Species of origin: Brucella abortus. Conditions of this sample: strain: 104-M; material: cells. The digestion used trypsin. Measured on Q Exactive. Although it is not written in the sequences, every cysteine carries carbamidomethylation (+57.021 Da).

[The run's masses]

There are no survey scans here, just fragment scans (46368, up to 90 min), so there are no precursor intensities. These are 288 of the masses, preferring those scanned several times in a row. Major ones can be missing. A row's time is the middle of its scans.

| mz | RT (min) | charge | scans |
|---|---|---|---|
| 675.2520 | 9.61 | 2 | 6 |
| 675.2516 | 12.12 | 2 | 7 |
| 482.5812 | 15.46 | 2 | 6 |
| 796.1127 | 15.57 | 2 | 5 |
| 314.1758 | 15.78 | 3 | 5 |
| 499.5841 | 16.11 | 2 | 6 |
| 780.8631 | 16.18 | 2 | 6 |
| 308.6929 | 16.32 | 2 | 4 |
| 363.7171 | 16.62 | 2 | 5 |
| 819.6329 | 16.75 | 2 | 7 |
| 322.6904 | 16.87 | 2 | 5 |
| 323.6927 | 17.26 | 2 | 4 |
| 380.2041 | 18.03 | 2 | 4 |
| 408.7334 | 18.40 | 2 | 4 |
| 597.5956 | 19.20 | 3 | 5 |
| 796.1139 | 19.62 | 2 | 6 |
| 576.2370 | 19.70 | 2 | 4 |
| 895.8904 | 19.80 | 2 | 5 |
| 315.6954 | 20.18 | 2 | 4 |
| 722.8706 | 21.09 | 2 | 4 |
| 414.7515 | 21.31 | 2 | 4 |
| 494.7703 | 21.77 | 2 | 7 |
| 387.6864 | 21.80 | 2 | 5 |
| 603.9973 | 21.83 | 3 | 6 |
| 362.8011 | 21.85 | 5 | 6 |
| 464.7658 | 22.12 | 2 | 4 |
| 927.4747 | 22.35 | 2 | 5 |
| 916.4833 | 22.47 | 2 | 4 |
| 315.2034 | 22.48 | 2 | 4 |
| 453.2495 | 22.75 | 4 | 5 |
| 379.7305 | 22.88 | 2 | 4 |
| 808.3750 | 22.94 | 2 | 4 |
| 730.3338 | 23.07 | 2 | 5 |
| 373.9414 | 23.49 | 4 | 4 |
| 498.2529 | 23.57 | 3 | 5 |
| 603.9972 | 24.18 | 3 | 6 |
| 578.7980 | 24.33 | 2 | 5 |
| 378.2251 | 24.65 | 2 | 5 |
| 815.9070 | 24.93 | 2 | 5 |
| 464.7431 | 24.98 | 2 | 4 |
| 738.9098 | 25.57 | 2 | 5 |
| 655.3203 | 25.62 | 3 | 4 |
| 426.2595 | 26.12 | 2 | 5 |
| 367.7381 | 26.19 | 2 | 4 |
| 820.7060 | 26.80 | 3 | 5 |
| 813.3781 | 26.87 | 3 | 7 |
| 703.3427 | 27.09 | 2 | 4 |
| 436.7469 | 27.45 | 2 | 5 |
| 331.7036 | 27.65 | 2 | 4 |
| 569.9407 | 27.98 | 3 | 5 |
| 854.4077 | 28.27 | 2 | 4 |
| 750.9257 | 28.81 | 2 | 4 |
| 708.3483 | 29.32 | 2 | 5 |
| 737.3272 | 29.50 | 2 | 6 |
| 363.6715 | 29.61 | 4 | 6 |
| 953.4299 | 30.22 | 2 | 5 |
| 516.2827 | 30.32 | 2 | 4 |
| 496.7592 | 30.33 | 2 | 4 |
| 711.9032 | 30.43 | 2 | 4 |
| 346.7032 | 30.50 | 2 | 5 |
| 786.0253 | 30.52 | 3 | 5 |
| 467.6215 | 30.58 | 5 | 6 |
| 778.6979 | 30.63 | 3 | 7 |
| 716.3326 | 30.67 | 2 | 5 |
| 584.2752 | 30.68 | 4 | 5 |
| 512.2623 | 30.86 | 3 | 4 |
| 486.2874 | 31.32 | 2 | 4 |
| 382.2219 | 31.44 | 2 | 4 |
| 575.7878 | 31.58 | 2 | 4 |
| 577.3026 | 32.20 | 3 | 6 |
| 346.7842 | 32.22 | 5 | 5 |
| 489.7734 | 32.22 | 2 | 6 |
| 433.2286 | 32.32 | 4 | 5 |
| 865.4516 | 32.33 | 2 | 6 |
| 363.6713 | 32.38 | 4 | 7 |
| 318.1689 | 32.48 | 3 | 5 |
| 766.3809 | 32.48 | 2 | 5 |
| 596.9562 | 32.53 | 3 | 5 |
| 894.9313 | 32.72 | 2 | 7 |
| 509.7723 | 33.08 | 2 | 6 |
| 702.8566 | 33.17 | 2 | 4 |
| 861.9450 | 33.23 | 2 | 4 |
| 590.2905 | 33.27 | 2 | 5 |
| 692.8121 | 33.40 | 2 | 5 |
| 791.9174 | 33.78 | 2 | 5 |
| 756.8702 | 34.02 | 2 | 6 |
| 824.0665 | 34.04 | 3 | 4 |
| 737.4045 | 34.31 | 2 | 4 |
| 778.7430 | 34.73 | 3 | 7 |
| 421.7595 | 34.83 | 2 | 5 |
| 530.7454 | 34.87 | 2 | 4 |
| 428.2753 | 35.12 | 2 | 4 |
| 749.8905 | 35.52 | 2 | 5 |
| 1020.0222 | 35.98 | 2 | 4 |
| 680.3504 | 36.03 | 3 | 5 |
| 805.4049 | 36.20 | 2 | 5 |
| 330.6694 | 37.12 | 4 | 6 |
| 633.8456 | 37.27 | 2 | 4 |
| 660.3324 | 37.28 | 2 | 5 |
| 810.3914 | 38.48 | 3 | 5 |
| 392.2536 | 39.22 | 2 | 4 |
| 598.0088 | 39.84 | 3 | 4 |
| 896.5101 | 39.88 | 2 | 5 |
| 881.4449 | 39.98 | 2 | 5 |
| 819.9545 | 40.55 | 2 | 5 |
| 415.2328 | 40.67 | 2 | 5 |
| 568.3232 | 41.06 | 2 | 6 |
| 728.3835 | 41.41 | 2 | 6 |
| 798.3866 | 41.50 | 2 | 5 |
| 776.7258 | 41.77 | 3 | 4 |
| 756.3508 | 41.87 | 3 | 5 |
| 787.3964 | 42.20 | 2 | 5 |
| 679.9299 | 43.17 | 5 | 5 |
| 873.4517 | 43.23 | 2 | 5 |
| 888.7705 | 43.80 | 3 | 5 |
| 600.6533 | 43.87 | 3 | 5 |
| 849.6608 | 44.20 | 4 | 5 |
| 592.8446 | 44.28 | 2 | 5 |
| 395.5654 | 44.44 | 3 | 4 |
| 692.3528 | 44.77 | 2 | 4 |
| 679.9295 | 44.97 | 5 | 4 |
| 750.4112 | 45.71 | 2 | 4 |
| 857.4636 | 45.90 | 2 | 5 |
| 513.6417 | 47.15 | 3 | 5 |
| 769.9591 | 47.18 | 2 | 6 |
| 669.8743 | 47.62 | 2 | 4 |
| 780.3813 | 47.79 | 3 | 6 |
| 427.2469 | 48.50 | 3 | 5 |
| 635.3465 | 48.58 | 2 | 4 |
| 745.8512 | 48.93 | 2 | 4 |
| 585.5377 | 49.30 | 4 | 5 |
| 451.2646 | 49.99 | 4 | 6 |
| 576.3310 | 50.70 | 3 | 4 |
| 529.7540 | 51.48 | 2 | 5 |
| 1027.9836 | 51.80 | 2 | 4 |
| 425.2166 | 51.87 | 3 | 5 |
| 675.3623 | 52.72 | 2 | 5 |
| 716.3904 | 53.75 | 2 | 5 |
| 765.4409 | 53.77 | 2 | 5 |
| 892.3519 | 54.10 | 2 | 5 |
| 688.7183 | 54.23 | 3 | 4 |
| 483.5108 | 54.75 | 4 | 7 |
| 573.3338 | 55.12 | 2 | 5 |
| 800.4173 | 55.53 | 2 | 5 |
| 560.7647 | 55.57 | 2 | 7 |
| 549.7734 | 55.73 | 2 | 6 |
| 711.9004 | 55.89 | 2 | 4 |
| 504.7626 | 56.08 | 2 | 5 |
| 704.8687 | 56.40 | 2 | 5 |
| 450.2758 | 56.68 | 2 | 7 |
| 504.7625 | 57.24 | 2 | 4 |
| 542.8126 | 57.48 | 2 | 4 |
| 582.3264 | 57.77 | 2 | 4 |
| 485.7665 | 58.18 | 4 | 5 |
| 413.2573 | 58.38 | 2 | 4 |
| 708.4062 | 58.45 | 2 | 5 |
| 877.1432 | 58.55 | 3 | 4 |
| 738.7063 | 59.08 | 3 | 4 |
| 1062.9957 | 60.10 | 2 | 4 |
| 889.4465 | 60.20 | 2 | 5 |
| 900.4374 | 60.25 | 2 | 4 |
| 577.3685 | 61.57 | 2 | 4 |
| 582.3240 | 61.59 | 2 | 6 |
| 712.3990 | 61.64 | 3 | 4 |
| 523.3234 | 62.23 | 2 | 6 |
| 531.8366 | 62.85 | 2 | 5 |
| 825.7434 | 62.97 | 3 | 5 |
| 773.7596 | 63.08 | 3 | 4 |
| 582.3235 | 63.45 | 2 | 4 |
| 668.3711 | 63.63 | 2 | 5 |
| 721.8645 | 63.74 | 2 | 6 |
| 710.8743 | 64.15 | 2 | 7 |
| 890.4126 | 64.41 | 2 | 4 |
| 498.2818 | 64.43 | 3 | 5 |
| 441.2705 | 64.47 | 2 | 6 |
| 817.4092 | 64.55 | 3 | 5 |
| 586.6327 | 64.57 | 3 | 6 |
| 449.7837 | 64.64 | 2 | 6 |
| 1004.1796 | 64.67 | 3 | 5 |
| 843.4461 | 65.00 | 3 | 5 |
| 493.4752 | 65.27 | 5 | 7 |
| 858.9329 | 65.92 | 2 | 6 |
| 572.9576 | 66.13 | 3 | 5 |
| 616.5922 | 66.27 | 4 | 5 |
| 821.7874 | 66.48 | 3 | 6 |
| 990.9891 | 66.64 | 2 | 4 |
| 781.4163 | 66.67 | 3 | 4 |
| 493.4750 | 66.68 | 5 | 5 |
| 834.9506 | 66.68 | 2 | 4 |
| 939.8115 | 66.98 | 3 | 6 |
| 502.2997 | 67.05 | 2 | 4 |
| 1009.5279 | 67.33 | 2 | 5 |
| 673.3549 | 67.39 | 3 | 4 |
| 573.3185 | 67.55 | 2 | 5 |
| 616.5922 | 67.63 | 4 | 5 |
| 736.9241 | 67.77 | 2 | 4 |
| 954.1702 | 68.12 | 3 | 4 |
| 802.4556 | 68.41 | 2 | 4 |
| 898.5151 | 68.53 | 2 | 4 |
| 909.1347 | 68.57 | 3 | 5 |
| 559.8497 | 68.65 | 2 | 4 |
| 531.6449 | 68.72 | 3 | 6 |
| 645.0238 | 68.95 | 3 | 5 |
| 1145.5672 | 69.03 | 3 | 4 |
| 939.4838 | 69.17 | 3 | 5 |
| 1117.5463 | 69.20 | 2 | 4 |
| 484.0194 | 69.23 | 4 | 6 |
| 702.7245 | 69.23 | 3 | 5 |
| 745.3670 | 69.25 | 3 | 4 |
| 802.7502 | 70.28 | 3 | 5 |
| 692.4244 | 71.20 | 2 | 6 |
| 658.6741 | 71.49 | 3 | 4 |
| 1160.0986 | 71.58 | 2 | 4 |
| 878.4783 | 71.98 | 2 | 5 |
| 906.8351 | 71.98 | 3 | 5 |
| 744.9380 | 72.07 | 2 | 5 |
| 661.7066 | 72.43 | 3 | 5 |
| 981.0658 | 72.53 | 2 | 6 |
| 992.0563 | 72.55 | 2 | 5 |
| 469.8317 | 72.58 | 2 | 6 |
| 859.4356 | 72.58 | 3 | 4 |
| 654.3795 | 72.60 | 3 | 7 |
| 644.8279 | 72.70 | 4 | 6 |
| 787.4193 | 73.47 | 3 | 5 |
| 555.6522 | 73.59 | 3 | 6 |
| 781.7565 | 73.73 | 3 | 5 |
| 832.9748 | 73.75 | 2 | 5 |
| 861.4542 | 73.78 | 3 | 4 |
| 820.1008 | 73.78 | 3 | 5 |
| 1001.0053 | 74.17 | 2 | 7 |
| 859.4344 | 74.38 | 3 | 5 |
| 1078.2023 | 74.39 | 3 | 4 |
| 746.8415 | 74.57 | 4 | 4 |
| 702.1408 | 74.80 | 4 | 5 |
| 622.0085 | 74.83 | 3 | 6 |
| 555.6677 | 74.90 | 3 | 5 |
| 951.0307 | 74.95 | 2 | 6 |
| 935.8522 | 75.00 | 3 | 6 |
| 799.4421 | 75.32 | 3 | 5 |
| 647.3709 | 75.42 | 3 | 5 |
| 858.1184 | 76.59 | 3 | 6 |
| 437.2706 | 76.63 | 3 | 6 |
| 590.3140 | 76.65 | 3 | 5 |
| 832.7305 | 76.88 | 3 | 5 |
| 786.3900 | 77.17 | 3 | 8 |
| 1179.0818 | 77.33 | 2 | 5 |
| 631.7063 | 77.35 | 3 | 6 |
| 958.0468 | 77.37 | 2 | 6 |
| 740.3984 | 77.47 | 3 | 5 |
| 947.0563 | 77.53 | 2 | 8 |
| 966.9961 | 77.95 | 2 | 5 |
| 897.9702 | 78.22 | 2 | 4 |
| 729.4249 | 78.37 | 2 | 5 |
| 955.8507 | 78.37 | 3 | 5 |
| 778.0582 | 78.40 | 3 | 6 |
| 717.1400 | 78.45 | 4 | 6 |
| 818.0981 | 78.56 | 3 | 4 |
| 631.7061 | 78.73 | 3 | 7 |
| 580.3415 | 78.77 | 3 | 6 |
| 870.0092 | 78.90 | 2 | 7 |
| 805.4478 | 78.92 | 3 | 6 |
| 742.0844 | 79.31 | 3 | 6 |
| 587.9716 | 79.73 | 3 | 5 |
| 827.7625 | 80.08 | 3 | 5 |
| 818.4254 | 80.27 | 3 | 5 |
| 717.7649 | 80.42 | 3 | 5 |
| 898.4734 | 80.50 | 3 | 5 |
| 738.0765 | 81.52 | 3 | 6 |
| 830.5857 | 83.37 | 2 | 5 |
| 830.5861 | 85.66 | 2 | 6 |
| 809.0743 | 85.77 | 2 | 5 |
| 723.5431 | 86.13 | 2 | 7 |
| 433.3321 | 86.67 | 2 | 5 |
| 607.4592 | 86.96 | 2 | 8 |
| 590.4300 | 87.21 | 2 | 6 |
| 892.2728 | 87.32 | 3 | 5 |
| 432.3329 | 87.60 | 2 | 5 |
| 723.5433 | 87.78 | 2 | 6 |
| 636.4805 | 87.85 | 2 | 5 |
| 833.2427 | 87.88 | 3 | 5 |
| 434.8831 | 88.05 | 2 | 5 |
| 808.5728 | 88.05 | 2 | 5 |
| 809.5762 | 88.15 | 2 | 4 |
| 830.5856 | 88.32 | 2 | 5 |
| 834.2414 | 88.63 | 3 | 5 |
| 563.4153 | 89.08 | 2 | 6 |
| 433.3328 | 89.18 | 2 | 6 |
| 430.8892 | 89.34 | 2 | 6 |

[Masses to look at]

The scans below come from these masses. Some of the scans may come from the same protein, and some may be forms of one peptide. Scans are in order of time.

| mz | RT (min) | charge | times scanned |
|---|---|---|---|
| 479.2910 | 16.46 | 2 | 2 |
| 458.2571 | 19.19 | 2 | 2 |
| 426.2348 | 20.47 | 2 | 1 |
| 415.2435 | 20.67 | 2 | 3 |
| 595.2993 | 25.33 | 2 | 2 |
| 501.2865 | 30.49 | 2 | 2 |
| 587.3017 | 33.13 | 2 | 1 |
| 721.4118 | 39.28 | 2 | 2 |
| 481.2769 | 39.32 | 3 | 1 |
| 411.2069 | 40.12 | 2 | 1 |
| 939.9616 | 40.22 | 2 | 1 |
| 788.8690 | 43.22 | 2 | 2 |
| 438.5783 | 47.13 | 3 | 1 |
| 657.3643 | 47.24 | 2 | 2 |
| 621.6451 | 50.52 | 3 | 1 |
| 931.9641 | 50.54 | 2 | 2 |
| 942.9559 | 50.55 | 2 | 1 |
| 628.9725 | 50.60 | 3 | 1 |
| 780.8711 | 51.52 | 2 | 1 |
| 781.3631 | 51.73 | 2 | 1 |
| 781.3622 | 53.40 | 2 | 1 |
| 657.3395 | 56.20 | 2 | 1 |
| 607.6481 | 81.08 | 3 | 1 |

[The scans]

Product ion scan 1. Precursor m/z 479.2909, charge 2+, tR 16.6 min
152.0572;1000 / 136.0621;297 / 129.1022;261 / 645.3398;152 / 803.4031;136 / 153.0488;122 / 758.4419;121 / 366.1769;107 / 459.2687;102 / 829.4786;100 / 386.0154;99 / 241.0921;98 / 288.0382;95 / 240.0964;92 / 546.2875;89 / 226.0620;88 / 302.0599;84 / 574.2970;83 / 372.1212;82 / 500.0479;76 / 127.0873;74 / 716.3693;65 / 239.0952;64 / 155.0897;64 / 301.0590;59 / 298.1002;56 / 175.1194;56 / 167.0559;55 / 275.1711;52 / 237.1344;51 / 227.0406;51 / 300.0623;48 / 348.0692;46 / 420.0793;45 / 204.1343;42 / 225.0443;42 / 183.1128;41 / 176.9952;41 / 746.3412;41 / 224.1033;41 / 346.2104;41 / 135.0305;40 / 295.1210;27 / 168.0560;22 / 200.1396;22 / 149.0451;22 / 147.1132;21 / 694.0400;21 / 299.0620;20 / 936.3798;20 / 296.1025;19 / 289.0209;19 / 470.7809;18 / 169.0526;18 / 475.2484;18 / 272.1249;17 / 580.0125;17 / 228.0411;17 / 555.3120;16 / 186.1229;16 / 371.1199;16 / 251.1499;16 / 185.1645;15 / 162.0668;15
Labelled peaks: 147.11 is y1; 204.13 is y2; 275.17 is y3; 346.21 is y4; 475.25 is y5; 546.29 is y6; 758.44 is y8; 829.48 is y9; 200.14 is b2; 129.10 is y1-H2O; 186.12 is y2-H2O; 183.11 is b2-NH3; 470.78 is precursor-NH3²⁺
Putative peptide: KALVAEAAGK
Posterior probability: 90%
Source protein: Alkyl hydroperoxide reductase AhpD (ahpD, Q578J2)

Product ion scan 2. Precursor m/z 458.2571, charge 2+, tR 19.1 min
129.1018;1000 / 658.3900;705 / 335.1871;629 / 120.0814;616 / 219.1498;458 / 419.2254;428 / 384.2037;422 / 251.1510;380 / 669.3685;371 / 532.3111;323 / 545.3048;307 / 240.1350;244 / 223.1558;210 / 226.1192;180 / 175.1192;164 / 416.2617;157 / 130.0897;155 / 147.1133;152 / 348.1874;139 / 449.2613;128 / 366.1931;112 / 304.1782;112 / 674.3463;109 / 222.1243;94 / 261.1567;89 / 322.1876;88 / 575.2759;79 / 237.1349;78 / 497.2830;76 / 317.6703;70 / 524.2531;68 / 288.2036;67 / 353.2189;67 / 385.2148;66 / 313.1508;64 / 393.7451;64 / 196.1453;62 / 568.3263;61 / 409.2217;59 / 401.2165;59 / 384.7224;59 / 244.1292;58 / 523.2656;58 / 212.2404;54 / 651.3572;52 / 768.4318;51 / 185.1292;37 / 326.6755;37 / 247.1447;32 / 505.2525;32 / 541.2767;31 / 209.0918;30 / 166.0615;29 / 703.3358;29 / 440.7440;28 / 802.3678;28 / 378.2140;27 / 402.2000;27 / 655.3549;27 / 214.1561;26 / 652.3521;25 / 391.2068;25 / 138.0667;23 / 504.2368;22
Labelled peaks: 147.11 is y1; 261.16 is y2; 348.19 is y3; 419.23 is y4; 532.31 is y5; 669.37 is y6; 335.19 is y6²⁺; 768.43 is y7; 384.72 is y7²⁺; 247.14 is b2; 384.20 is b3; 497.28 is b4; 568.33 is b5; 655.35 is b6; 129.10 is y1-H2O; 244.13 is y2-NH3; 401.22 is y4-H2O; 402.20 is y4-NH3; 651.36 is y6-H2O; 652.35 is y6-NH3; 326.68 is y6-NH3²⁺; 366.19 is b3-H2O; 219.15 is a2; 185.13 is internal LA; 223.16 is internal HL-CO; 237.13 is internal VH; 251.15 is internal HL; 322.19 is internal HLA; 409.22 is internal HLAS; 120.08 is immonium F
Putative peptide: FVHLASNK
Posterior probability: 99%
Source protein: Alkyl hydroperoxide reductase AhpD (ahpD, Q578J2)

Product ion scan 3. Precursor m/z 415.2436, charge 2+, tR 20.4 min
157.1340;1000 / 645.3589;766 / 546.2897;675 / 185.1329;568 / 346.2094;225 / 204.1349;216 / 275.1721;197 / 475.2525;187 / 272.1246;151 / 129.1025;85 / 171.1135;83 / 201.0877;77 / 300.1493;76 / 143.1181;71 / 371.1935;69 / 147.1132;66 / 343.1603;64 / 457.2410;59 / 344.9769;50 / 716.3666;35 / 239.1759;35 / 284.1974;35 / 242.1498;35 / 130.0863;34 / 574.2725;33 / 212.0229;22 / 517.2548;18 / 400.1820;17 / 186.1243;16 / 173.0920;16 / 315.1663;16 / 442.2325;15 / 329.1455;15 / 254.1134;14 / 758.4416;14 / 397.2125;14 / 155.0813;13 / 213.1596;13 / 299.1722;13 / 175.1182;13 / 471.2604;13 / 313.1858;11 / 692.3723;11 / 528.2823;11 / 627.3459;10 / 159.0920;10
Against scan 1, the neutral mass is about 128.09 Da lighter. The peaks in common include scan 1's y1, y2, y3, y4, y5, y6 and y8.
Labelled peaks: 147.11 is y1; 204.13 is y2; 275.17 is y3; 346.21 is y4; 475.25 is y5; 546.29 is y6; 645.36 is y7; 758.44 is y8; 284.20 is b3; 129.10 is y1-H2O; 130.09 is y1-NH3; 186.12 is y2-H2O; 457.24 is y5-H2O; 528.28 is y6-H2O; 627.35 is y7-H2O; 157.13 is a2; 143.12 is internal VA-CO; 171.11 is internal VA; 173.09 is internal AE-CO; 201.09 is internal AE; 213.16 is internal LV; 254.11 is internal AEA-H2O; 272.12 is internal AEA; 329.15 is internal EAAG; 343.16 is internal AEAA; 371.19 is internal VAEA
Putative peptide: ALVAEAAGK
Posterior probability: 99%
Source protein: Alkyl hydroperoxide reductase AhpD (ahpD, Q578J2)

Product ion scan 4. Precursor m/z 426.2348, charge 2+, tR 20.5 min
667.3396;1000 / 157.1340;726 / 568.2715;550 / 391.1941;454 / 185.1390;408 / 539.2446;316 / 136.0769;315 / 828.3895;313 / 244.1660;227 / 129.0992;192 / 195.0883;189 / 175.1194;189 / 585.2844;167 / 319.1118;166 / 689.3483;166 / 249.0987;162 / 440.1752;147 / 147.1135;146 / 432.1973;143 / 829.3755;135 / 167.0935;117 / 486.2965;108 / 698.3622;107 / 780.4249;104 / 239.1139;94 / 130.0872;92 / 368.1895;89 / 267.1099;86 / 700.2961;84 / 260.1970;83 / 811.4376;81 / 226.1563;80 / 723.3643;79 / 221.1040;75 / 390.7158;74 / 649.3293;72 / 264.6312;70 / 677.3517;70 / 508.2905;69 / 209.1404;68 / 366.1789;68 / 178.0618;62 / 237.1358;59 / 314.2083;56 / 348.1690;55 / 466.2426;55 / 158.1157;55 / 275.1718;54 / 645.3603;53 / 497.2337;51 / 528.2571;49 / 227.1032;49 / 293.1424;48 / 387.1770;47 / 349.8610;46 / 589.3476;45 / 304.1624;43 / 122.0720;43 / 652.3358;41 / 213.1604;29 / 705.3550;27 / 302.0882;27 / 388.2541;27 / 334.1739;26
Against scan 3, the neutral mass is about 21.98 Da heavier. Shared peaks include scan 3's y1 and y3. Shifted by that mass: scan 3's y5 to 497.23, y6 to 568.27, y7 to 667.34, y8 to 780.42.
Labelled peaks: 147.11 is y1; 275.17 is y3; 497.23 is y5; 568.27 is y6; 667.34 is y7; 334.17 is y7²⁺; 780.42 is y8; 390.72 is y8²⁺; 705.36 is b8; 130.09 is y1-NH3; 649.33 is y7-H2O; 157.13 is a2
Putative peptide: ALVAEAAGK plus a sodium ion in place of a proton (+21.982 Da), site not determined
Posterior probability: 90%
Source protein: Alkyl hydroperoxide reductase AhpD (ahpD, Q578J2)

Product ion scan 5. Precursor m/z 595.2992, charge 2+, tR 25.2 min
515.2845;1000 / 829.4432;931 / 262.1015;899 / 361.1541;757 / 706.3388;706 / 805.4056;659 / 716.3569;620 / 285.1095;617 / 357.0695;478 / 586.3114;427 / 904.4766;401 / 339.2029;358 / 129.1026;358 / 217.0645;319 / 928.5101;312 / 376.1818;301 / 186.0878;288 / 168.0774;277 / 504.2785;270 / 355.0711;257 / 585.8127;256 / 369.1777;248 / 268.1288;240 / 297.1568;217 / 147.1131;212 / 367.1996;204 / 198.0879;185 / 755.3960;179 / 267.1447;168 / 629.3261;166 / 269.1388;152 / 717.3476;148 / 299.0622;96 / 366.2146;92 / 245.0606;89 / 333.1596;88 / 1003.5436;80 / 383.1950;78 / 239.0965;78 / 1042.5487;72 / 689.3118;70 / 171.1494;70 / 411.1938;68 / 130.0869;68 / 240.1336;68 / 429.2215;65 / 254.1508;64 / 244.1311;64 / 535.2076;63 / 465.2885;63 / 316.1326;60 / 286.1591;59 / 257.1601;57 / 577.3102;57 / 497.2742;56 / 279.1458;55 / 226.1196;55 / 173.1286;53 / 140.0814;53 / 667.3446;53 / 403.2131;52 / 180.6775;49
Labelled peaks: 147.11 is y1; 515.28 is y5; 629.33 is y6; 716.36 is y7; 829.44 is y8; 928.51 is y9; 1042.55 is y10; 361.15 is b3; 129.10 is y1-H2O; 130.09 is y1-NH3; 244.13 is y2-H2O; 497.27 is y5-H2O; 198.09 is b2-CH4SO; 245.06 is b2-NH3; 297.16 is b3-CH4SO; 333.16 is a3; 254.15 is internal PGV; 369.18 is internal PGVD
Putative peptide: M[Oxidation]NVISNPGVDK
Posterior probability: 99%
Source protein: Alkyl hydroperoxide reductase AhpD (ahpD, Q578J2)

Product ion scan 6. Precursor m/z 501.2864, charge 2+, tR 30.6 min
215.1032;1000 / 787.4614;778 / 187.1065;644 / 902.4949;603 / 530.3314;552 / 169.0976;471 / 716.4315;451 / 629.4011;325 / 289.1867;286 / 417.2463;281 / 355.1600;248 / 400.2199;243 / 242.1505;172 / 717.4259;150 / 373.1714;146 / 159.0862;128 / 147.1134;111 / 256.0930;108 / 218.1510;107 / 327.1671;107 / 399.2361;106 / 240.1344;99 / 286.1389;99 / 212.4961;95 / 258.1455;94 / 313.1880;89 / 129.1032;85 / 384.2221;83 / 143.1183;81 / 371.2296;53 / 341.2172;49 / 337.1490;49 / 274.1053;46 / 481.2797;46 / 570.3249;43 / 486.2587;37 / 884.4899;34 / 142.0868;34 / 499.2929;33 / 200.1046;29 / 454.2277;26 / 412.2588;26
Labelled peaks: 147.11 is y1; 218.15 is y2; 289.19 is y3; 417.25 is y4; 530.33 is y5; 629.40 is y6; 716.43 is y7; 787.46 is y8; 902.49 is y9; 215.10 is b2; 286.14 is b3; 373.17 is b4; 129.10 is y1-H2O; 399.24 is y4-H2O; 400.22 is y4-NH3; 884.49 is y9-H2O; 355.16 is b4-H2O; 454.23 is b5-H2O; 187.11 is a2; 258.15 is a3; 200.10 is internal QA; 242.15 is internal IQ; 256.09 is internal DAS-H2O; 274.11 is internal DAS; 313.19 is internal IQA; 341.22 is internal VIQ; 371.23 is internal ASVI; 384.22 is internal IQAA; 412.26 is internal VIQA
Putative peptide: VDASVIQAAK
Posterior probability: 99%
Source protein: Alkyl hydroperoxide reductase AhpD (ahpD, Q578J2)

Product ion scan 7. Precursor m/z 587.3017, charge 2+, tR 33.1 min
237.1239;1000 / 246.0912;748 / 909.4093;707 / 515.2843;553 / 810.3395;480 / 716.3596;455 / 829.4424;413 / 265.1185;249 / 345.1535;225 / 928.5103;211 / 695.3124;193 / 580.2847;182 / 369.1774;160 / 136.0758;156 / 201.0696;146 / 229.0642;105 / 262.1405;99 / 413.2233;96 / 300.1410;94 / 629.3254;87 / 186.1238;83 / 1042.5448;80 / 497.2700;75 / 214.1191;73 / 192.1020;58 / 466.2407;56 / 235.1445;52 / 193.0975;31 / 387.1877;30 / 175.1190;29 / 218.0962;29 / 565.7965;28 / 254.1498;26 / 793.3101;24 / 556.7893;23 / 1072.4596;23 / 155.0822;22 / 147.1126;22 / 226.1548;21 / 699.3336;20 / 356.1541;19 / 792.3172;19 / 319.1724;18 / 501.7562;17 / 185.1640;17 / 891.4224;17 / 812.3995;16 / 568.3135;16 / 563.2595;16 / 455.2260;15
Relative to scan 5, this peptide measures about 16.00 Da lighter. Recurring here: that scan's y1, y5, y6, y7, y8, y9 and y10.
Labelled peaks: 147.11 is y1; 262.14 is y2; 515.28 is y5; 629.33 is y6; 716.36 is y7; 829.44 is y8; 928.51 is y9; 1042.54 is y10; 246.09 is b2; 497.27 is y5-H2O; 699.33 is y7-NH3; 229.06 is b2-NH3; 218.10 is a2; 155.08 is internal PG; 186.12 is internal NV-CO; 214.12 is internal NV; 254.15 is internal PGV; 356.15 is internal SNPG; 369.18 is internal PGVD
Putative peptide: MNVISNPGVDK
Posterior probability: 99%
Source protein: Alkyl hydroperoxide reductase AhpD (ahpD, Q578J2)
Probable second peptide in the scan: TYVDDNFSGR (2+, m/z 587.26): 175.12 is y1; 265.12 is b2; 319.17 is y3; 466.24 is y4; 580.28 is y5; 695.31 is y6; 810.34 is y7; 909.41 is y8

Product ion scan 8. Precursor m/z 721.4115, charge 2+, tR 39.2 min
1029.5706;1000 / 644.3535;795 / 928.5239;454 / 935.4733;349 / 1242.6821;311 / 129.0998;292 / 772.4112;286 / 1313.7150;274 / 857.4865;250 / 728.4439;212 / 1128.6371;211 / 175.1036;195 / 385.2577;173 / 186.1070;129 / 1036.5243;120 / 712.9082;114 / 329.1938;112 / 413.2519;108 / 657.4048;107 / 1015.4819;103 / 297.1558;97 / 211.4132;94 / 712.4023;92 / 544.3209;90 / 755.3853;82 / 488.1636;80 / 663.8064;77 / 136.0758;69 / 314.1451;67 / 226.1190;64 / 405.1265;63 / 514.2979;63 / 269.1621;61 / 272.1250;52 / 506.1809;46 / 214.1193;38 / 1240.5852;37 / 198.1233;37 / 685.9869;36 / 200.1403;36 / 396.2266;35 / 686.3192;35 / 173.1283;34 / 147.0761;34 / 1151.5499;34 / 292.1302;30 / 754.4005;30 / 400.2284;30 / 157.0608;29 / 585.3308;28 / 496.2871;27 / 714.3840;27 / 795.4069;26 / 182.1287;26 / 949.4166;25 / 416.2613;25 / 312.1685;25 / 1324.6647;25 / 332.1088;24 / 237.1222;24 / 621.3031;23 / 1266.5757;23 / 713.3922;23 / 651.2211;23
Labelled peaks: 416.26 is y4; 544.32 is y5; 657.40 is y6; 728.44 is y7; 857.49 is y8; 928.52 is y9; 1029.57 is y10; 1128.64 is y11; 1242.68 is y12; 1313.72 is y13; 200.14 is b2; 413.25 is b4; 514.30 is b5; 585.33 is b6; 714.38 is b7; 182.13 is b2-H2O; 297.16 is b3-NH3; 396.23 is b4-NH3; 496.29 is b5-H2O; 385.26 is a4; 712.40 is precursor-H2O²⁺; 214.12 is internal NV; 272.13 is internal AEA; 712.91 is precursor-H2O²⁺ 13C
Putative peptide: KANVTAEAIQAAVR
Posterior probability: 99%
Source protein: Alkyl hydroperoxide reductase AhpD (ahpD, Q578J2)

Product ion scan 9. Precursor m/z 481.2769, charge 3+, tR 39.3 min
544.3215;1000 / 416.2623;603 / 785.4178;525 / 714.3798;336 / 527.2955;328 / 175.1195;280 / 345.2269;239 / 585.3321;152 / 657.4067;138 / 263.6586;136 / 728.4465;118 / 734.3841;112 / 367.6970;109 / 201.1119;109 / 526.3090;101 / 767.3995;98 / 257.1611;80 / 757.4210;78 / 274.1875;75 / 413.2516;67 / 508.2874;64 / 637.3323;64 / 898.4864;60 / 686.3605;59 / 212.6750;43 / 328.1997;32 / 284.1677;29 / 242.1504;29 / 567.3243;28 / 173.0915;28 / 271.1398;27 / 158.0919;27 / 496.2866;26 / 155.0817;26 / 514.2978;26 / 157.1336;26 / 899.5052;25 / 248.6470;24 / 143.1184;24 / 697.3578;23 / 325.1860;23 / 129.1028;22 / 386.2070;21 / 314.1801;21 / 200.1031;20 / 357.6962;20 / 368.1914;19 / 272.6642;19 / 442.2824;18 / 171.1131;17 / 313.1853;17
Same neutral mass as scan 8, at another charge and at about the same time. The peaks in common include that scan's b4, b5, b6, b7, y4, y5, y6 and y7.
Labelled peaks: 175.12 is y1; 274.19 is y2; 345.23 is y3; 416.26 is y4; 544.32 is y5; 272.66 is y5²⁺; 657.41 is y6; 728.45 is y7; 314.18 is b3; 413.25 is b4; 514.30 is b5; 585.33 is b6; 714.38 is b7; 357.70 is b7²⁺; 785.42 is b8; 158.09 is y1-NH3; 257.16 is y2-NH3; 328.20 is y3-NH3; 527.30 is y5-NH3; 496.29 is b5-H2O; 248.65 is b5-H2O²⁺; 567.32 is b6-H2O; 284.17 is b6-H2O²⁺; 697.36 is b7-NH3; 767.40 is b8-H2O; 757.42 is a8; 143.12 is internal AV-CO; 155.08 is internal TA-H2O; 171.11 is internal AV; 173.09 is internal TA; 200.10 is internal QA; 242.15 is internal IQ; 271.14 is internal QAA; 313.19 is internal AIQ; 386.21 is internal ANVT
Putative peptide: KANVTAEAIQAAVR
Posterior probability: 99%
Source protein: Alkyl hydroperoxide reductase AhpD (ahpD, Q578J2)

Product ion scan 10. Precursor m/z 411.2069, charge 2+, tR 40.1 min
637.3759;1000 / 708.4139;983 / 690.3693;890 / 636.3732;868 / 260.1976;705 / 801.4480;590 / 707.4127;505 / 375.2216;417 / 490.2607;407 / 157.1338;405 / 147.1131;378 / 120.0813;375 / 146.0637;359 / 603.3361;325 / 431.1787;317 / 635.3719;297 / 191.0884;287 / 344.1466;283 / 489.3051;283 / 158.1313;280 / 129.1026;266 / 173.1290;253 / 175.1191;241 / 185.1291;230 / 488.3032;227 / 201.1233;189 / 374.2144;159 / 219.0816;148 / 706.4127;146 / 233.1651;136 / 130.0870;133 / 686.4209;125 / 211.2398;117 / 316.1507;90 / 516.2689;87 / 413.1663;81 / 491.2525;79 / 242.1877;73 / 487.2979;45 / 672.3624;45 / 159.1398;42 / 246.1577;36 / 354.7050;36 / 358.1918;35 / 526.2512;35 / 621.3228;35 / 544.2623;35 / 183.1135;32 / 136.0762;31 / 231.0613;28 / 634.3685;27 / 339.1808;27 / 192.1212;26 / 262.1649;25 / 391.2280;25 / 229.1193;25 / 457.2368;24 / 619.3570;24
Labelled peaks: 147.11 is y1; 260.20 is y2; 375.22 is y3; 603.34 is y5; 690.37 is y6; 219.08 is b2; 129.10 is y1-H2O; 130.09 is y1-NH3; 242.19 is y2-H2O; 672.36 is y6-H2O; 316.15 is internal SID; 344.15 is internal IDD; 431.18 is internal SIDD
Putative peptide: MSIDDLK
Posterior probability: 98%
Source protein: Alkyl hydroperoxide reductase AhpD (ahpD, Q578J2)

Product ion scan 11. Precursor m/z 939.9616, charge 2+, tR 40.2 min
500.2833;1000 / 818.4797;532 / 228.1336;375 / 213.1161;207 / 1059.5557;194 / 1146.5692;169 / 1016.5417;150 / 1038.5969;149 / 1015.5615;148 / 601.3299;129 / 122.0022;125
Labelled peaks: 500.28 is y4; 601.33 is y5; 1146.57 is y10; 228.13 is b2
Putative peptide: LNLSSM[Oxidation]ASDETLTPQQK
Posterior probability: 90%
Source protein: Alkyl hydroperoxide reductase AhpD (ahpD, Q578J2)

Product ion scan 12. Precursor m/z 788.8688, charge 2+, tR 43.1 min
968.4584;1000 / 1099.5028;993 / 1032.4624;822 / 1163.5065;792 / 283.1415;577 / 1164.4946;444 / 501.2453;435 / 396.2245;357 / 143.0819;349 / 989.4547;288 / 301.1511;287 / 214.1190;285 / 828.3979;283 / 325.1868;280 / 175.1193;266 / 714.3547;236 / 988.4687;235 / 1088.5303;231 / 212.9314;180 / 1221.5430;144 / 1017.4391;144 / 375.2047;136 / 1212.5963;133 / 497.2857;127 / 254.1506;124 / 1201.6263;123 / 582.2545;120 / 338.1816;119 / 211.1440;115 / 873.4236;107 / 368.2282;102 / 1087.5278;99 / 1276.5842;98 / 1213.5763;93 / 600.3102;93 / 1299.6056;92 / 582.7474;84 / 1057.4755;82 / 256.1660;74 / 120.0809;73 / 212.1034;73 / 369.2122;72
Labelled peaks: 175.12 is y1; 338.18 is y2; 501.25 is y3; 600.31 is y4; 714.35 is y5; 828.40 is y6; 1032.46 is y8; 1163.51 is y9; 582.25 is y9²⁺; 1276.58 is y10; 143.08 is b2; 214.12 is b3; 301.15 is b4; 968.46 is y8-CH4SO; 1099.50 is y9-CH4SO; 283.14 is b4-H2O; 396.22 is b5-H2O; 1221.54 is b12-H2O
Putative peptide: AAASIMGM[Oxidation]NNVYYR
Posterior probability: 99%
Source protein: Alkyl hydroperoxide reductase AhpD (ahpD, Q578J2)

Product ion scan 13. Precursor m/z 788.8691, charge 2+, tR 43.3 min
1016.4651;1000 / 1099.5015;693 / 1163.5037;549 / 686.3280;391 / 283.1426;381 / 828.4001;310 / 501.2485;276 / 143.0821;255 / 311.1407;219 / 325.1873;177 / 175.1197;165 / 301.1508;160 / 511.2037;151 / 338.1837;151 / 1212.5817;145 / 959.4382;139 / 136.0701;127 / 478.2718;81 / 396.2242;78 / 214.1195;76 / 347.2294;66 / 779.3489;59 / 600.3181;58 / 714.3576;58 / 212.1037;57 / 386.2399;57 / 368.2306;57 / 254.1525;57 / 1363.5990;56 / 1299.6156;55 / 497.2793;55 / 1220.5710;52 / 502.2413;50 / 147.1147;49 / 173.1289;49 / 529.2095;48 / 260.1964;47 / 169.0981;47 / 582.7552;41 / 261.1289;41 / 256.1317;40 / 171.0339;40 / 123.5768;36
The same precursor as scan 12 and at about the same time. A modification may sit on another residue here, which would move the fragments between the two sites. Shared peaks include scan 12's b4, y1, y2, y3, y4, y5, y6 and y9.
Labelled peaks: 175.12 is y1; 338.18 is y2; 501.25 is y3; 600.32 is y4; 714.36 is y5; 828.40 is y6; 959.44 is y7; 1016.47 is y8; 1163.50 is y9; 143.08 is b2; 214.12 is b3; 301.15 is b4; 1099.50 is y9-CH4SO; 1212.58 is y10-CH4SO; 1299.62 is y11-CH4SO; 283.14 is b4-H2O; 396.22 is b5-H2O; 261.13 is internal IM[Oxidation]
Putative peptide: AAASIM[Oxidation]GMNNVYYR
Posterior probability: 99%
Source protein: Alkyl hydroperoxide reductase AhpD (ahpD, Q578J2)

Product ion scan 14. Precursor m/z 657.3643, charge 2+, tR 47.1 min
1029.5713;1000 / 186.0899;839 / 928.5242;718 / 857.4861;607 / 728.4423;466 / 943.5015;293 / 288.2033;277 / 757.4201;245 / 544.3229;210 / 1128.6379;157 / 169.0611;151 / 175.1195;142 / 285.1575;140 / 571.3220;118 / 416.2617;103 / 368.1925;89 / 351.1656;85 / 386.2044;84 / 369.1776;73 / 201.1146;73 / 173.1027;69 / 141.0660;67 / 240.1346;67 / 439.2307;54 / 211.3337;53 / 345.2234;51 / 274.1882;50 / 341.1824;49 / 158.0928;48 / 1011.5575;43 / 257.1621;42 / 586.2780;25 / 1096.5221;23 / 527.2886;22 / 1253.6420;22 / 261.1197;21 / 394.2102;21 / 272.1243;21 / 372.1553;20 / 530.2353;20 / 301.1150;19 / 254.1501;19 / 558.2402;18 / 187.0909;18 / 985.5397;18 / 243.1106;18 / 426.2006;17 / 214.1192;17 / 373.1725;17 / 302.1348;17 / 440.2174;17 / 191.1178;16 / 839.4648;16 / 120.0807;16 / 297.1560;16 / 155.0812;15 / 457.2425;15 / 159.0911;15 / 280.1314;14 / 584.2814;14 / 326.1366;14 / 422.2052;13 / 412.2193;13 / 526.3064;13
Relative to scan 8, this peptide measures about 128.09 Da lighter. The peaks in common include scan 8's y4, y5, y7, y8, y9, y10 and y11. Moved by the same mass: that scan's b4 to 285.16 (b3 here), b5 to 386.20 (b4 here), b6 to 457.24 (b5 here), b7 to 586.28 (b6 here).
Labelled peaks: 175.12 is y1; 274.19 is y2; 345.22 is y3; 416.26 is y4; 544.32 is y5; 728.44 is y7; 857.49 is y8; 928.52 is y9; 1029.57 is y10; 1128.64 is y11; 186.09 is b2; 285.16 is b3; 386.20 is b4; 457.24 is b5; 586.28 is b6; 527.29 is y5-NH3; 1011.56 is y10-H2O; 169.06 is b2-NH3; 368.19 is b4-H2O; 369.18 is b4-NH3; 439.23 is b5-H2O; 440.22 is b5-NH3; 158.09 is a2; 257.16 is a3; 214.12 is internal NV; 272.12 is internal AEA; 302.13 is internal TAE; 373.17 is internal TAEA; 187.09 is b2 13C
Putative peptide: ANVTAEAIQAAVR
Posterior probability: 99%
Source protein: Alkyl hydroperoxide reductase AhpD (ahpD, Q578J2)

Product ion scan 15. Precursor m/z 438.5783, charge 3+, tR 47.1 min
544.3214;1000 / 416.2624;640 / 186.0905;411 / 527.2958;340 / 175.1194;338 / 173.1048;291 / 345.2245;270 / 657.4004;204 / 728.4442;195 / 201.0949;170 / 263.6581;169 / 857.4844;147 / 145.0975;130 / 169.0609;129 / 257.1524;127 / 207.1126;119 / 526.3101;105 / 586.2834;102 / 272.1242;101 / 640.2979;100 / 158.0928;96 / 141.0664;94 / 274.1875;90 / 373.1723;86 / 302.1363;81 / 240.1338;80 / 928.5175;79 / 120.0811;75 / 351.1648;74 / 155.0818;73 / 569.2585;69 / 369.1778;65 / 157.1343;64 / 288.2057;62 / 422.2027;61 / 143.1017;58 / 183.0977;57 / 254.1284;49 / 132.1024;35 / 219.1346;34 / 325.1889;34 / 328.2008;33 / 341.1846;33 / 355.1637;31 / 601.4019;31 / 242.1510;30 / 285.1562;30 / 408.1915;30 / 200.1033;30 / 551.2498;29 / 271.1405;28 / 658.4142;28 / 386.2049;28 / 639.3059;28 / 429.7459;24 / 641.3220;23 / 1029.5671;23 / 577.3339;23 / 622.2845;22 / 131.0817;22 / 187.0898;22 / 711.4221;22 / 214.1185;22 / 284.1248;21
The same neutral mass as scan 14, in a different charge state and at about the same time. The peaks in common include scan 14's y2, y3, y4, y5, y7, y8, y9 and y10.
Labelled peaks: 175.12 is y1; 274.19 is y2; 345.22 is y3; 416.26 is y4; 544.32 is y5; 657.40 is y6; 728.44 is y7; 857.48 is y8; 928.52 is y9; 1029.57 is y10; 186.09 is b2; 285.16 is b3; 386.20 is b4; 586.28 is b6; 328.20 is y3-NH3; 527.30 is y5-NH3; 711.42 is y7-NH3; 169.06 is b2-NH3; 369.18 is b4-NH3; 569.26 is b6-NH3; 639.31 is b7-H2O; 640.30 is b7-NH3; 158.09 is a2; 200.10 is internal QA; 214.12 is internal NV; 242.15 is internal IQ; 271.14 is internal QAA; 272.12 is internal AEA; 284.12 is internal TAE-H2O; 302.14 is internal TAE; 373.17 is internal TAEA
Putative peptide: ANVTAEAIQAAVR
Posterior probability: 99%
Source protein: Alkyl hydroperoxide reductase AhpD (ahpD, Q578J2)

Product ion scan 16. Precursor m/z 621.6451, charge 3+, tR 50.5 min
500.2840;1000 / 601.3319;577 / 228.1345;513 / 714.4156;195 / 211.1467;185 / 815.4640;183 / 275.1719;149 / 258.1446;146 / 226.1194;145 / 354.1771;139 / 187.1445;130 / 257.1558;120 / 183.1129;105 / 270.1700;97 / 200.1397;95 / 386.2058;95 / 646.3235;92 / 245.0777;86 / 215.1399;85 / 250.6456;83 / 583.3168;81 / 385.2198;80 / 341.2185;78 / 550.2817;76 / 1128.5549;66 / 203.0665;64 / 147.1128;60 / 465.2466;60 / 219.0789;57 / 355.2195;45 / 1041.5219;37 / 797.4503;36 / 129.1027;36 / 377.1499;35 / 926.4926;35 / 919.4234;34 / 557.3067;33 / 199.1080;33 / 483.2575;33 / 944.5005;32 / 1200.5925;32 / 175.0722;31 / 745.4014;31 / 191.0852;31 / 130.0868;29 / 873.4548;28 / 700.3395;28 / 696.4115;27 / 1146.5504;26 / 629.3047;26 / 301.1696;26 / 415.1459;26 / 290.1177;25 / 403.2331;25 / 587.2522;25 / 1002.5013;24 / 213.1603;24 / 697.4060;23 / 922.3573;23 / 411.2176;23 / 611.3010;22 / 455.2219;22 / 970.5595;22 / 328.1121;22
Compared with scan 11, the neutral mass is about 16.00 Da lighter. Shared peaks include that scan's b2, y4 and y5.
Labelled peaks: 147.11 is y1; 275.17 is y2; 403.23 is y3; 500.28 is y4; 250.65 is y4²⁺; 601.33 is y5; 301.17 is y5²⁺; 714.42 is y6; 815.46 is y7; 944.50 is y8; 228.13 is b2; 341.22 is b3; 646.32 is b6; 919.42 is b9; 129.10 is y1-H2O; 130.09 is y1-NH3; 258.14 is y2-NH3; 385.22 is y3-H2O; 386.21 is y3-NH3; 483.26 is y4-NH3; 583.32 is y5-H2O; 696.41 is y6-H2O; 797.45 is y7-H2O; 926.49 is y8-H2O; 1041.52 is y9-H2O; 1128.55 is y10-H2O; 700.34 is b7-NH3; 200.14 is a2; 175.07 is internal SS; 187.14 is internal TL-CO; 191.09 is internal SM-CO; 199.11 is internal TP; 203.07 is internal SD; 215.14 is internal TL; 219.08 is internal SM; 226.12 is internal PQ; 245.08 is internal DE; 290.12 is internal SMA; 354.18 is internal PQQ; 377.15 is internal SSMA
Putative peptide: LNLSSMASDETLTPQQK
Posterior probability: 99%
Source protein: Alkyl hydroperoxide reductase AhpD (ahpD, Q578J2)

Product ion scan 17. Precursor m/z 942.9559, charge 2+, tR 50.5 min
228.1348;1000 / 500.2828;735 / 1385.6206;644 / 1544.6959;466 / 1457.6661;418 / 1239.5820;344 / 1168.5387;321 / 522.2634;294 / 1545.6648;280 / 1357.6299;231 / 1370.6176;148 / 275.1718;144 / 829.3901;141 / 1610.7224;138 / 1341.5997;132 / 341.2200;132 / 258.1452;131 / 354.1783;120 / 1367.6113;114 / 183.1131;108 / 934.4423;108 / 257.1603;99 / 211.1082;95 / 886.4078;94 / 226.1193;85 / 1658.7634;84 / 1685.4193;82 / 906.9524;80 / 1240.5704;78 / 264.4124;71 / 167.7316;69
Relative to scan 16, this peptide measures about 21.98 Da heavier. The peaks in common include that scan's b2, b3, y2 and y4.
Labelled peaks: 275.17 is y2; 500.28 is y4; 1168.54 is y10; 1239.58 is y11; 1370.62 is y12; 1457.67 is y13; 1544.70 is y14; 829.39 is y15²⁺; 886.41 is y16²⁺; 228.13 is b2; 341.22 is b3; 1385.62 is b13; 1610.72 is b15; 257.16 is y2-H2O; 258.15 is y2-NH3; 211.11 is b2-NH3; 1367.61 is b13-H2O; 1357.63 is a13; 934.44 is precursor-NH3²⁺; 226.12 is internal PQ; 354.18 is internal PQQ
Putative peptide: LNLSSMASDETLTPQQK with a sodium ion in place of a proton (+21.982 Da); the site is not settled
Posterior probability: 90%
Source protein: Alkyl hydroperoxide reductase AhpD (ahpD, Q578J2)

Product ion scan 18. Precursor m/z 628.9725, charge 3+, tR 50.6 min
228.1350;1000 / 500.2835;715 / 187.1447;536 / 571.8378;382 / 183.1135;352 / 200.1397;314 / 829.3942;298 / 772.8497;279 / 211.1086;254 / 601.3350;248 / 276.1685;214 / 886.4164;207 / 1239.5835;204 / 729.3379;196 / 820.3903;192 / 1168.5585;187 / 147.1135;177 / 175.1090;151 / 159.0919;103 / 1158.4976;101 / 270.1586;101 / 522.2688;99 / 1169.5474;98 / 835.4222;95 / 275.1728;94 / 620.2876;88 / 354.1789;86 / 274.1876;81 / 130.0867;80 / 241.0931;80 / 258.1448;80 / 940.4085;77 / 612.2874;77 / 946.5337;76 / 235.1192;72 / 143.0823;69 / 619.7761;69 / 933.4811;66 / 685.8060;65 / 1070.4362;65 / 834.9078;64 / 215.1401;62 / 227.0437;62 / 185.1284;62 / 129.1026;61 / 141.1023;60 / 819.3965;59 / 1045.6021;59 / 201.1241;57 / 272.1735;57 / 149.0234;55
Same neutral mass as scan 17, at another charge and at about the same time. Recurring here: that scan's b2, y2, y4, y10, y11, y15²⁺ and y16²⁺.
Labelled peaks: 147.11 is y1; 275.17 is y2; 500.28 is y4; 601.34 is y5; 1168.56 is y10; 1239.58 is y11; 620.29 is y11²⁺; 685.81 is y12²⁺; 729.34 is y13²⁺; 772.85 is y14²⁺; 829.39 is y15²⁺; 886.42 is y16²⁺; 228.14 is b2; 1070.44 is b10; 129.10 is y1-H2O; 130.09 is y1-NH3; 258.14 is y2-NH3; 820.39 is y15-H2O²⁺; 211.11 is b2-NH3; 200.14 is a2; 183.11 is internal LS-H2O; 187.14 is internal TL-CO; 201.12 is internal LS; 215.14 is internal TL; 354.18 is internal PQQ
Putative peptide: LNLSSMASDETLTPQQK plus a sodium ion in place of a proton (+21.982 Da), site not determined
Posterior probability: 90%
Source protein: Alkyl hydroperoxide reductase AhpD (ahpD, Q578J2)

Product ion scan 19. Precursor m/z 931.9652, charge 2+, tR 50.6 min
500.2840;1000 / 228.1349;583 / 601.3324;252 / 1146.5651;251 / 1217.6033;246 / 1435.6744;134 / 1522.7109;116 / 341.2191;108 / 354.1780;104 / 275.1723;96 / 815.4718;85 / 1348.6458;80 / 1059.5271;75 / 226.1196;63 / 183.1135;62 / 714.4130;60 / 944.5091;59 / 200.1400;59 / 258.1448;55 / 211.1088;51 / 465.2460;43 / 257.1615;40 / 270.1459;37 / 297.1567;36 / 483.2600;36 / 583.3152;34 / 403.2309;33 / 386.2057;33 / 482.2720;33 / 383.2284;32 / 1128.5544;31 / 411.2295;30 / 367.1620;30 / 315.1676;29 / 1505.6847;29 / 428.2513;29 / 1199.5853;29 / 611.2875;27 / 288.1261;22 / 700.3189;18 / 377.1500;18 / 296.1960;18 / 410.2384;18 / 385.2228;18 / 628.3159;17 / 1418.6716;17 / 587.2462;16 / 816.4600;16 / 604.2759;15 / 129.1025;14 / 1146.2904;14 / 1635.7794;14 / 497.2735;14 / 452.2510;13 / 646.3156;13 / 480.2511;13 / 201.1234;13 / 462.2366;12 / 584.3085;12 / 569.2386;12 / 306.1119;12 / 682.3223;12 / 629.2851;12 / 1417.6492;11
The same neutral mass as scan 16, at another charge and at about the same time. The peaks in common include that scan's b3, y2, y3, y4, y5, y6, y7 and y8.
Labelled peaks: 275.17 is y2; 403.23 is y3; 500.28 is y4; 601.33 is y5; 714.41 is y6; 815.47 is y7; 944.51 is y8; 1059.53 is y9; 1146.57 is y10; 1217.60 is y11; 1348.65 is y12; 1435.67 is y13; 1522.71 is y14; 1635.78 is y15; 228.13 is b2; 341.22 is b3; 428.25 is b4; 129.10 is y1-H2O; 257.16 is y2-H2O; 258.14 is y2-NH3; 385.22 is y3-H2O; 386.21 is y3-NH3; 482.27 is y4-H2O; 483.26 is y4-NH3; 583.32 is y5-H2O; 584.31 is y5-NH3; 1128.55 is y10-H2O; 1199.59 is y11-H2O; 1505.68 is y14-NH3; 211.11 is b2-NH3; 410.24 is b4-H2O; 411.23 is b4-NH3; 497.27 is b5-H2O; 628.32 is b6-H2O; 200.14 is a2; 183.11 is internal LS-H2O; 201.12 is internal LS; 226.12 is internal PQ; 297.16 is internal NLS-H2O; 306.11 is internal SSM; 315.17 is internal NLS; 354.18 is internal PQQ; 377.15 is internal SSMA
Putative peptide: LNLSSMASDETLTPQQK
Posterior probability: 99%
Source protein: Alkyl hydroperoxide reductase AhpD (ahpD, Q578J2)

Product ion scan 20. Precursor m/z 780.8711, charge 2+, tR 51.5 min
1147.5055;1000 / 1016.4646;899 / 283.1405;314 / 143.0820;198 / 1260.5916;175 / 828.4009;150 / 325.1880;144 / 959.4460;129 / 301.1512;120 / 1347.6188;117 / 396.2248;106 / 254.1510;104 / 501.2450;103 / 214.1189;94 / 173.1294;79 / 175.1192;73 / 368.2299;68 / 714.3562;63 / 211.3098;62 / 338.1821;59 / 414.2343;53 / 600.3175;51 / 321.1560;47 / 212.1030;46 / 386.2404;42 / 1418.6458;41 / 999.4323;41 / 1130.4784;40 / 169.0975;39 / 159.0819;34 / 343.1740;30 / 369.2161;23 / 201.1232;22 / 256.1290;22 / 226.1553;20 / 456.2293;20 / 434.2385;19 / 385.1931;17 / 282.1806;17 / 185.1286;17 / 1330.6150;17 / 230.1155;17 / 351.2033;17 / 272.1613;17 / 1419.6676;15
Relative to scan 12, the neutral mass is about 16.00 Da lighter. Recurring here: scan 12's b3, b4, y1, y2, y3, y4, y5 and y6. Shifted by that mass: scan 12's y8 to 1016.46, y9 to 1147.51, y10 to 1260.59.
Labelled peaks: 175.12 is y1; 338.18 is y2; 501.25 is y3; 600.32 is y4; 714.36 is y5; 828.40 is y6; 959.45 is y7; 1016.46 is y8; 1147.51 is y9; 1260.59 is y10; 1347.62 is y11; 1418.65 is y12; 143.08 is b2; 214.12 is b3; 301.15 is b4; 414.23 is b5; 321.16 is y2-NH3; 999.43 is y8-NH3; 1130.48 is y9-NH3; 283.14 is b4-H2O; 396.22 is b5-H2O; 386.24 is a5; 173.13 is internal SI-CO; 201.12 is internal SI; 212.10 is internal AAS-H2O; 230.12 is internal AAS; 254.15 is internal ASI-H2O; 272.16 is internal ASI
Putative peptide: AAASIMGMNNVYYR
Posterior probability: 99%
Source protein: Alkyl hydroperoxide reductase AhpD (ahpD, Q578J2)

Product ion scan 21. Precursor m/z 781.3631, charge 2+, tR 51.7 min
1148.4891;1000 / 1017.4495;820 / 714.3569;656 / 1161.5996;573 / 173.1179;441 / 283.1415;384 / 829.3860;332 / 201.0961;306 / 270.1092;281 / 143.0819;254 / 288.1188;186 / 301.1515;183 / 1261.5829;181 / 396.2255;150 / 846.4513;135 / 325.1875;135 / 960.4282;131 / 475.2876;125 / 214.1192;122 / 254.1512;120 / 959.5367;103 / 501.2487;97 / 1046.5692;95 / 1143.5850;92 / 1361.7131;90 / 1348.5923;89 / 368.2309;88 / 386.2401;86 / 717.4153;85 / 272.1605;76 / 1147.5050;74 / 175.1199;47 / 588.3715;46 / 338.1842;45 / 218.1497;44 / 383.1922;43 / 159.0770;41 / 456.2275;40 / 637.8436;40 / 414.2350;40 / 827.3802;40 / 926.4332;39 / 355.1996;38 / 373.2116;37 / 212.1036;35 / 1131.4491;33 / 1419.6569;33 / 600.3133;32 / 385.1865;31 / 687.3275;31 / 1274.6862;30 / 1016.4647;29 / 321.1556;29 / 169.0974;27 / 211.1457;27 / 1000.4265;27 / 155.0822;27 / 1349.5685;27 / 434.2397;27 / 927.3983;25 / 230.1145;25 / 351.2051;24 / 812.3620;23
Against scan 20, this peptide measures about 0.98 Da heavier. The peaks in common include scan 20's b3, b4, b5, y1, y2, y3, y4 and y5. Moved by the same mass: scan 20's y6 to 829.39, y7 to 960.43, y8 to 1017.45, y9 to 1148.49, y10 to 1261.58.
Labelled peaks: 175.12 is y1; 338.18 is y2; 501.25 is y3; 600.31 is y4; 714.36 is y5; 829.39 is y6; 960.43 is y7; 1017.45 is y8; 1148.49 is y9; 1261.58 is y10; 1348.59 is y11; 1419.66 is y12; 143.08 is b2; 214.12 is b3; 301.15 is b4; 414.24 is b5; 321.16 is y2-NH3; 812.36 is y6-NH3; 1000.43 is y8-NH3; 1131.45 is y9-NH3; 283.14 is b4-H2O; 396.23 is b5-H2O; 386.24 is a5; 159.08 is internal AS; 212.10 is internal AAS-H2O; 230.11 is internal AAS; 254.15 is internal ASI-H2O; 272.16 is internal ASI
Putative peptide: AAASIMGMN[Deamidated]NVYYR
Posterior probability: 95%
Source protein: Alkyl hydroperoxide reductase AhpD (ahpD, Q578J2)

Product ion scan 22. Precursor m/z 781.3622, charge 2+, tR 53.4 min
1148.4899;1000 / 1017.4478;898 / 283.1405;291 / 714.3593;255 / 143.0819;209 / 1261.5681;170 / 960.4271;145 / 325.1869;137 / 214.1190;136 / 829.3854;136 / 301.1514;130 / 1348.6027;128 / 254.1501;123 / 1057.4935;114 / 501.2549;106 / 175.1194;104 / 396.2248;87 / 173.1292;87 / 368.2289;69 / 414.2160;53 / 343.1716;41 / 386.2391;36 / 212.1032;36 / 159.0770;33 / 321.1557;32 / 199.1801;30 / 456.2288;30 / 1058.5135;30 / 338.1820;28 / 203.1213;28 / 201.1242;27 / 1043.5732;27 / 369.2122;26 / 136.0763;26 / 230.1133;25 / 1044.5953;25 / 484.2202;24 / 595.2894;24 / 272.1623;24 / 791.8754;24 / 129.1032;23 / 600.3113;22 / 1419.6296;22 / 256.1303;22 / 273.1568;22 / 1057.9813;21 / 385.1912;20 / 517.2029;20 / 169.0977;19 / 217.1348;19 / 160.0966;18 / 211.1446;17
The same precursor as scan 21, but 2 min later. Shared peaks include that scan's y5, y6, y7, y8, y9, y10, y11 and y12.
Labelled peaks: 175.12 is y1; 338.18 is y2; 600.31 is y4; 714.36 is y5; 829.39 is y6; 960.43 is y7; 1017.45 is y8; 1148.49 is y9; 1261.57 is y10; 1348.60 is y11; 1419.63 is y12; 143.08 is b2; 214.12 is b3; 301.15 is b4; 321.16 is y2-NH3; 484.22 is y3-NH3; 283.14 is b4-H2O; 396.22 is b5-H2O; 273.16 is a4; 159.08 is internal AS; 173.13 is internal SI-CO; 201.12 is internal SI; 212.10 is internal AAS-H2O; 230.11 is internal AAS; 254.15 is internal ASI-H2O; 272.16 is internal ASI; 136.08 is immonium Y
Putative peptide: AAASIMGMN[Deamidated]NVYYR
Posterior probability: 98%
Source protein: Alkyl hydroperoxide reductase AhpD (ahpD, Q578J2)

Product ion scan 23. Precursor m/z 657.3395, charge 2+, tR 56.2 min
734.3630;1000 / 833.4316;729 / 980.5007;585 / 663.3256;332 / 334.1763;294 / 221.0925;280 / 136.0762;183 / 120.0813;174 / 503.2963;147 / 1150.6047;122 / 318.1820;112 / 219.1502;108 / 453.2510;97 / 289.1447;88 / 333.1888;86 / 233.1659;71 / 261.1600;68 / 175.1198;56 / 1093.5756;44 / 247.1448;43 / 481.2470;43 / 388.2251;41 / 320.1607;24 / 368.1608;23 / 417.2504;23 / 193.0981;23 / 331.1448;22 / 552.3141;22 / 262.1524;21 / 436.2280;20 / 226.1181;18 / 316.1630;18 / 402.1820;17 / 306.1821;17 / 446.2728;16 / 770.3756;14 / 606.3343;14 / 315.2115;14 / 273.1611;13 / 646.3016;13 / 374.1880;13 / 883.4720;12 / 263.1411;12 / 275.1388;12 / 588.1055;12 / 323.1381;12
Labelled peaks: 175.12 is y1; 262.15 is y2; 333.19 is y3; 446.27 is y4; 503.30 is y5; 663.33 is y6; 734.36 is y7; 833.43 is y8; 980.50 is y9; 1093.58 is y10; 1150.60 is y11; 221.09 is b2; 334.18 is b3; 481.25 is b4; 646.30 is y6-NH3; 316.16 is b3-H2O; 193.10 is a2; 306.18 is a3; 453.25 is a4; 219.15 is internal FV-CO; 233.17 is internal LF-CO; 247.14 is internal FV; 261.16 is internal LF; 318.18 is internal GLF; 331.14 is internal VAC; 402.18 is internal ACGI; 417.25 is internal GLFV; 120.08 is immonium F; 136.08 is immonium Y
Putative peptide: YGLFVACGIASR
Posterior probability: 99%
Source protein: Alkyl hydroperoxide reductase AhpD (ahpD, Q578J2)

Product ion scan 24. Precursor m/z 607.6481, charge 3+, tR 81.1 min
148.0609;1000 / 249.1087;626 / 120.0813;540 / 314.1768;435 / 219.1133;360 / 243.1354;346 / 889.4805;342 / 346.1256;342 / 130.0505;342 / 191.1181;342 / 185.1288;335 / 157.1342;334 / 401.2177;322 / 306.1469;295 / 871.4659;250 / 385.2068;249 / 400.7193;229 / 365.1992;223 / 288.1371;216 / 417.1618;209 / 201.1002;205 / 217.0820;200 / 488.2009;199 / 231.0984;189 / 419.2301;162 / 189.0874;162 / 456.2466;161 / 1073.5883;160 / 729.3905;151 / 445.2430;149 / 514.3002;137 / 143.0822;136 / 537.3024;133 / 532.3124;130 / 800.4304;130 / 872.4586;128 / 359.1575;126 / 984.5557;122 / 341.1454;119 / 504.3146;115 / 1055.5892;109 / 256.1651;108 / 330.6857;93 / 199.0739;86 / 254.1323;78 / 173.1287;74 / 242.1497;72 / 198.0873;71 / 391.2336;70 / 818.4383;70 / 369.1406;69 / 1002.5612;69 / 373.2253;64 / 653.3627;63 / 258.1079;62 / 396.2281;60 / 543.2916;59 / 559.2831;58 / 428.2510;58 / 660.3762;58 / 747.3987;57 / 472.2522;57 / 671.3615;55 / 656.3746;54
Labelled peaks: 148.06 is y1; 249.11 is y2; 219.11 is b2; 306.15 is b3; 419.23 is b4; 532.31 is b5; 660.38 is b6; 747.40 is b7; 818.44 is b8; 889.48 is b9; 1002.56 is b10; 1073.59 is b11; 130.05 is y1-H2O; 231.10 is y2-H2O; 346.13 is y3-H2O; 417.16 is y4-H2O; 488.20 is y5-H2O; 201.10 is b2-H2O; 288.14 is b3-H2O; 401.22 is b4-H2O; 514.30 is b5-H2O; 729.39 is b7-H2O; 800.43 is b8-H2O; 871.47 is b9-H2O; 872.46 is b9-NH3; 984.56 is b10-H2O; 1055.59 is b11-H2O; 191.12 is a2; 391.23 is a4; 143.08 is internal AA; 157.13 is internal AI-CO; 185.13 is internal AI; 189.09 is internal DT-CO; 199.07 is internal DT-H2O; 217.08 is internal DT; 242.15 is internal IQ; 243.14 is internal LE; 256.17 is internal AAI; 258.11 is internal AAD; 359.16 is internal AADT; 385.21 is internal ALEA; 120.08 is immonium F
Putative peptide: FASIIQSAAIALEAADTE
Posterior probability: 99%
Source protein: Alkyl hydroperoxide reductase AhpD (ahpD, Q578J2)

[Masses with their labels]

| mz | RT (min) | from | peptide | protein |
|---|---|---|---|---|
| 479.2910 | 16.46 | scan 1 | KALVAEAAGK | ahpD |
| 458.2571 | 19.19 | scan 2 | FVHLASNK | ahpD |
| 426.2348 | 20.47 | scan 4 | ALVAEAAGK + a sodium ion in place of a proton (+21.982 Da) (site open) | ahpD |
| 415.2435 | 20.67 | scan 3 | ALVAEAAGK | ahpD |
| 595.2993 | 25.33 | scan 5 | M[Oxidation]NVISNPGVDK | ahpD |
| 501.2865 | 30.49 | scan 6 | VDASVIQAAK | ahpD |
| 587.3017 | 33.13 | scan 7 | MNVISNPGVDK | ahpD |
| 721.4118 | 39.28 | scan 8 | KANVTAEAIQAAVR | ahpD |
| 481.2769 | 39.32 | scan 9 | KANVTAEAIQAAVR | ahpD |
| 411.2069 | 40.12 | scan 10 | MSIDDLK | ahpD |
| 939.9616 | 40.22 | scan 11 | LNLSSM[Oxidation]ASDETLTPQQK | ahpD |
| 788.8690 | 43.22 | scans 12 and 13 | AAASIM[Oxidation]GMNNVYYR | ahpD |
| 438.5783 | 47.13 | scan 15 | ANVTAEAIQAAVR | ahpD |
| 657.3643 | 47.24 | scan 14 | ANVTAEAIQAAVR | ahpD |
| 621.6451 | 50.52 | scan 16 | LNLSSMASDETLTPQQK | ahpD |
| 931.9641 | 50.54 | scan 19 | LNLSSMASDETLTPQQK | ahpD |
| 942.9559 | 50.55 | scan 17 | LNLSSMASDETLTPQQK with a sodium ion in place of a proton (+21.982 Da); the site is not settled | ahpD |
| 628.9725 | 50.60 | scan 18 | LNLSSMASDETLTPQQK with a sodium ion in place of a proton (+21.982 Da) (unlocalised) | ahpD |
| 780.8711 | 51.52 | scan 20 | AAASIMGMNNVYYR | ahpD |
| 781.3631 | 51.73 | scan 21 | AAASIMGMN[Deamidated]NVYYR | ahpD |
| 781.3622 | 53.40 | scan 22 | AAASIMGMN[Deamidated]NVYYR | ahpD |
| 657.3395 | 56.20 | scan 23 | YGLFVACGIASR | ahpD |
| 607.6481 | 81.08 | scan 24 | FASIIQSAAIALEAADTE | ahpD |

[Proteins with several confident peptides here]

- Scans 1, 2, 3, 4, 5, 6, 7, 8, 9, 10, 11, 12, 13, 14, 15, 16, 17, 18, 19, 20, 21, 22, 23 and 24: 12 peptides of Alkyl hydroperoxide reductase AhpD (ahpD, Q578J2). These scans cover residues 1-7, 19-47, 53-94, 105-115 and 144-175 of its 175 residues.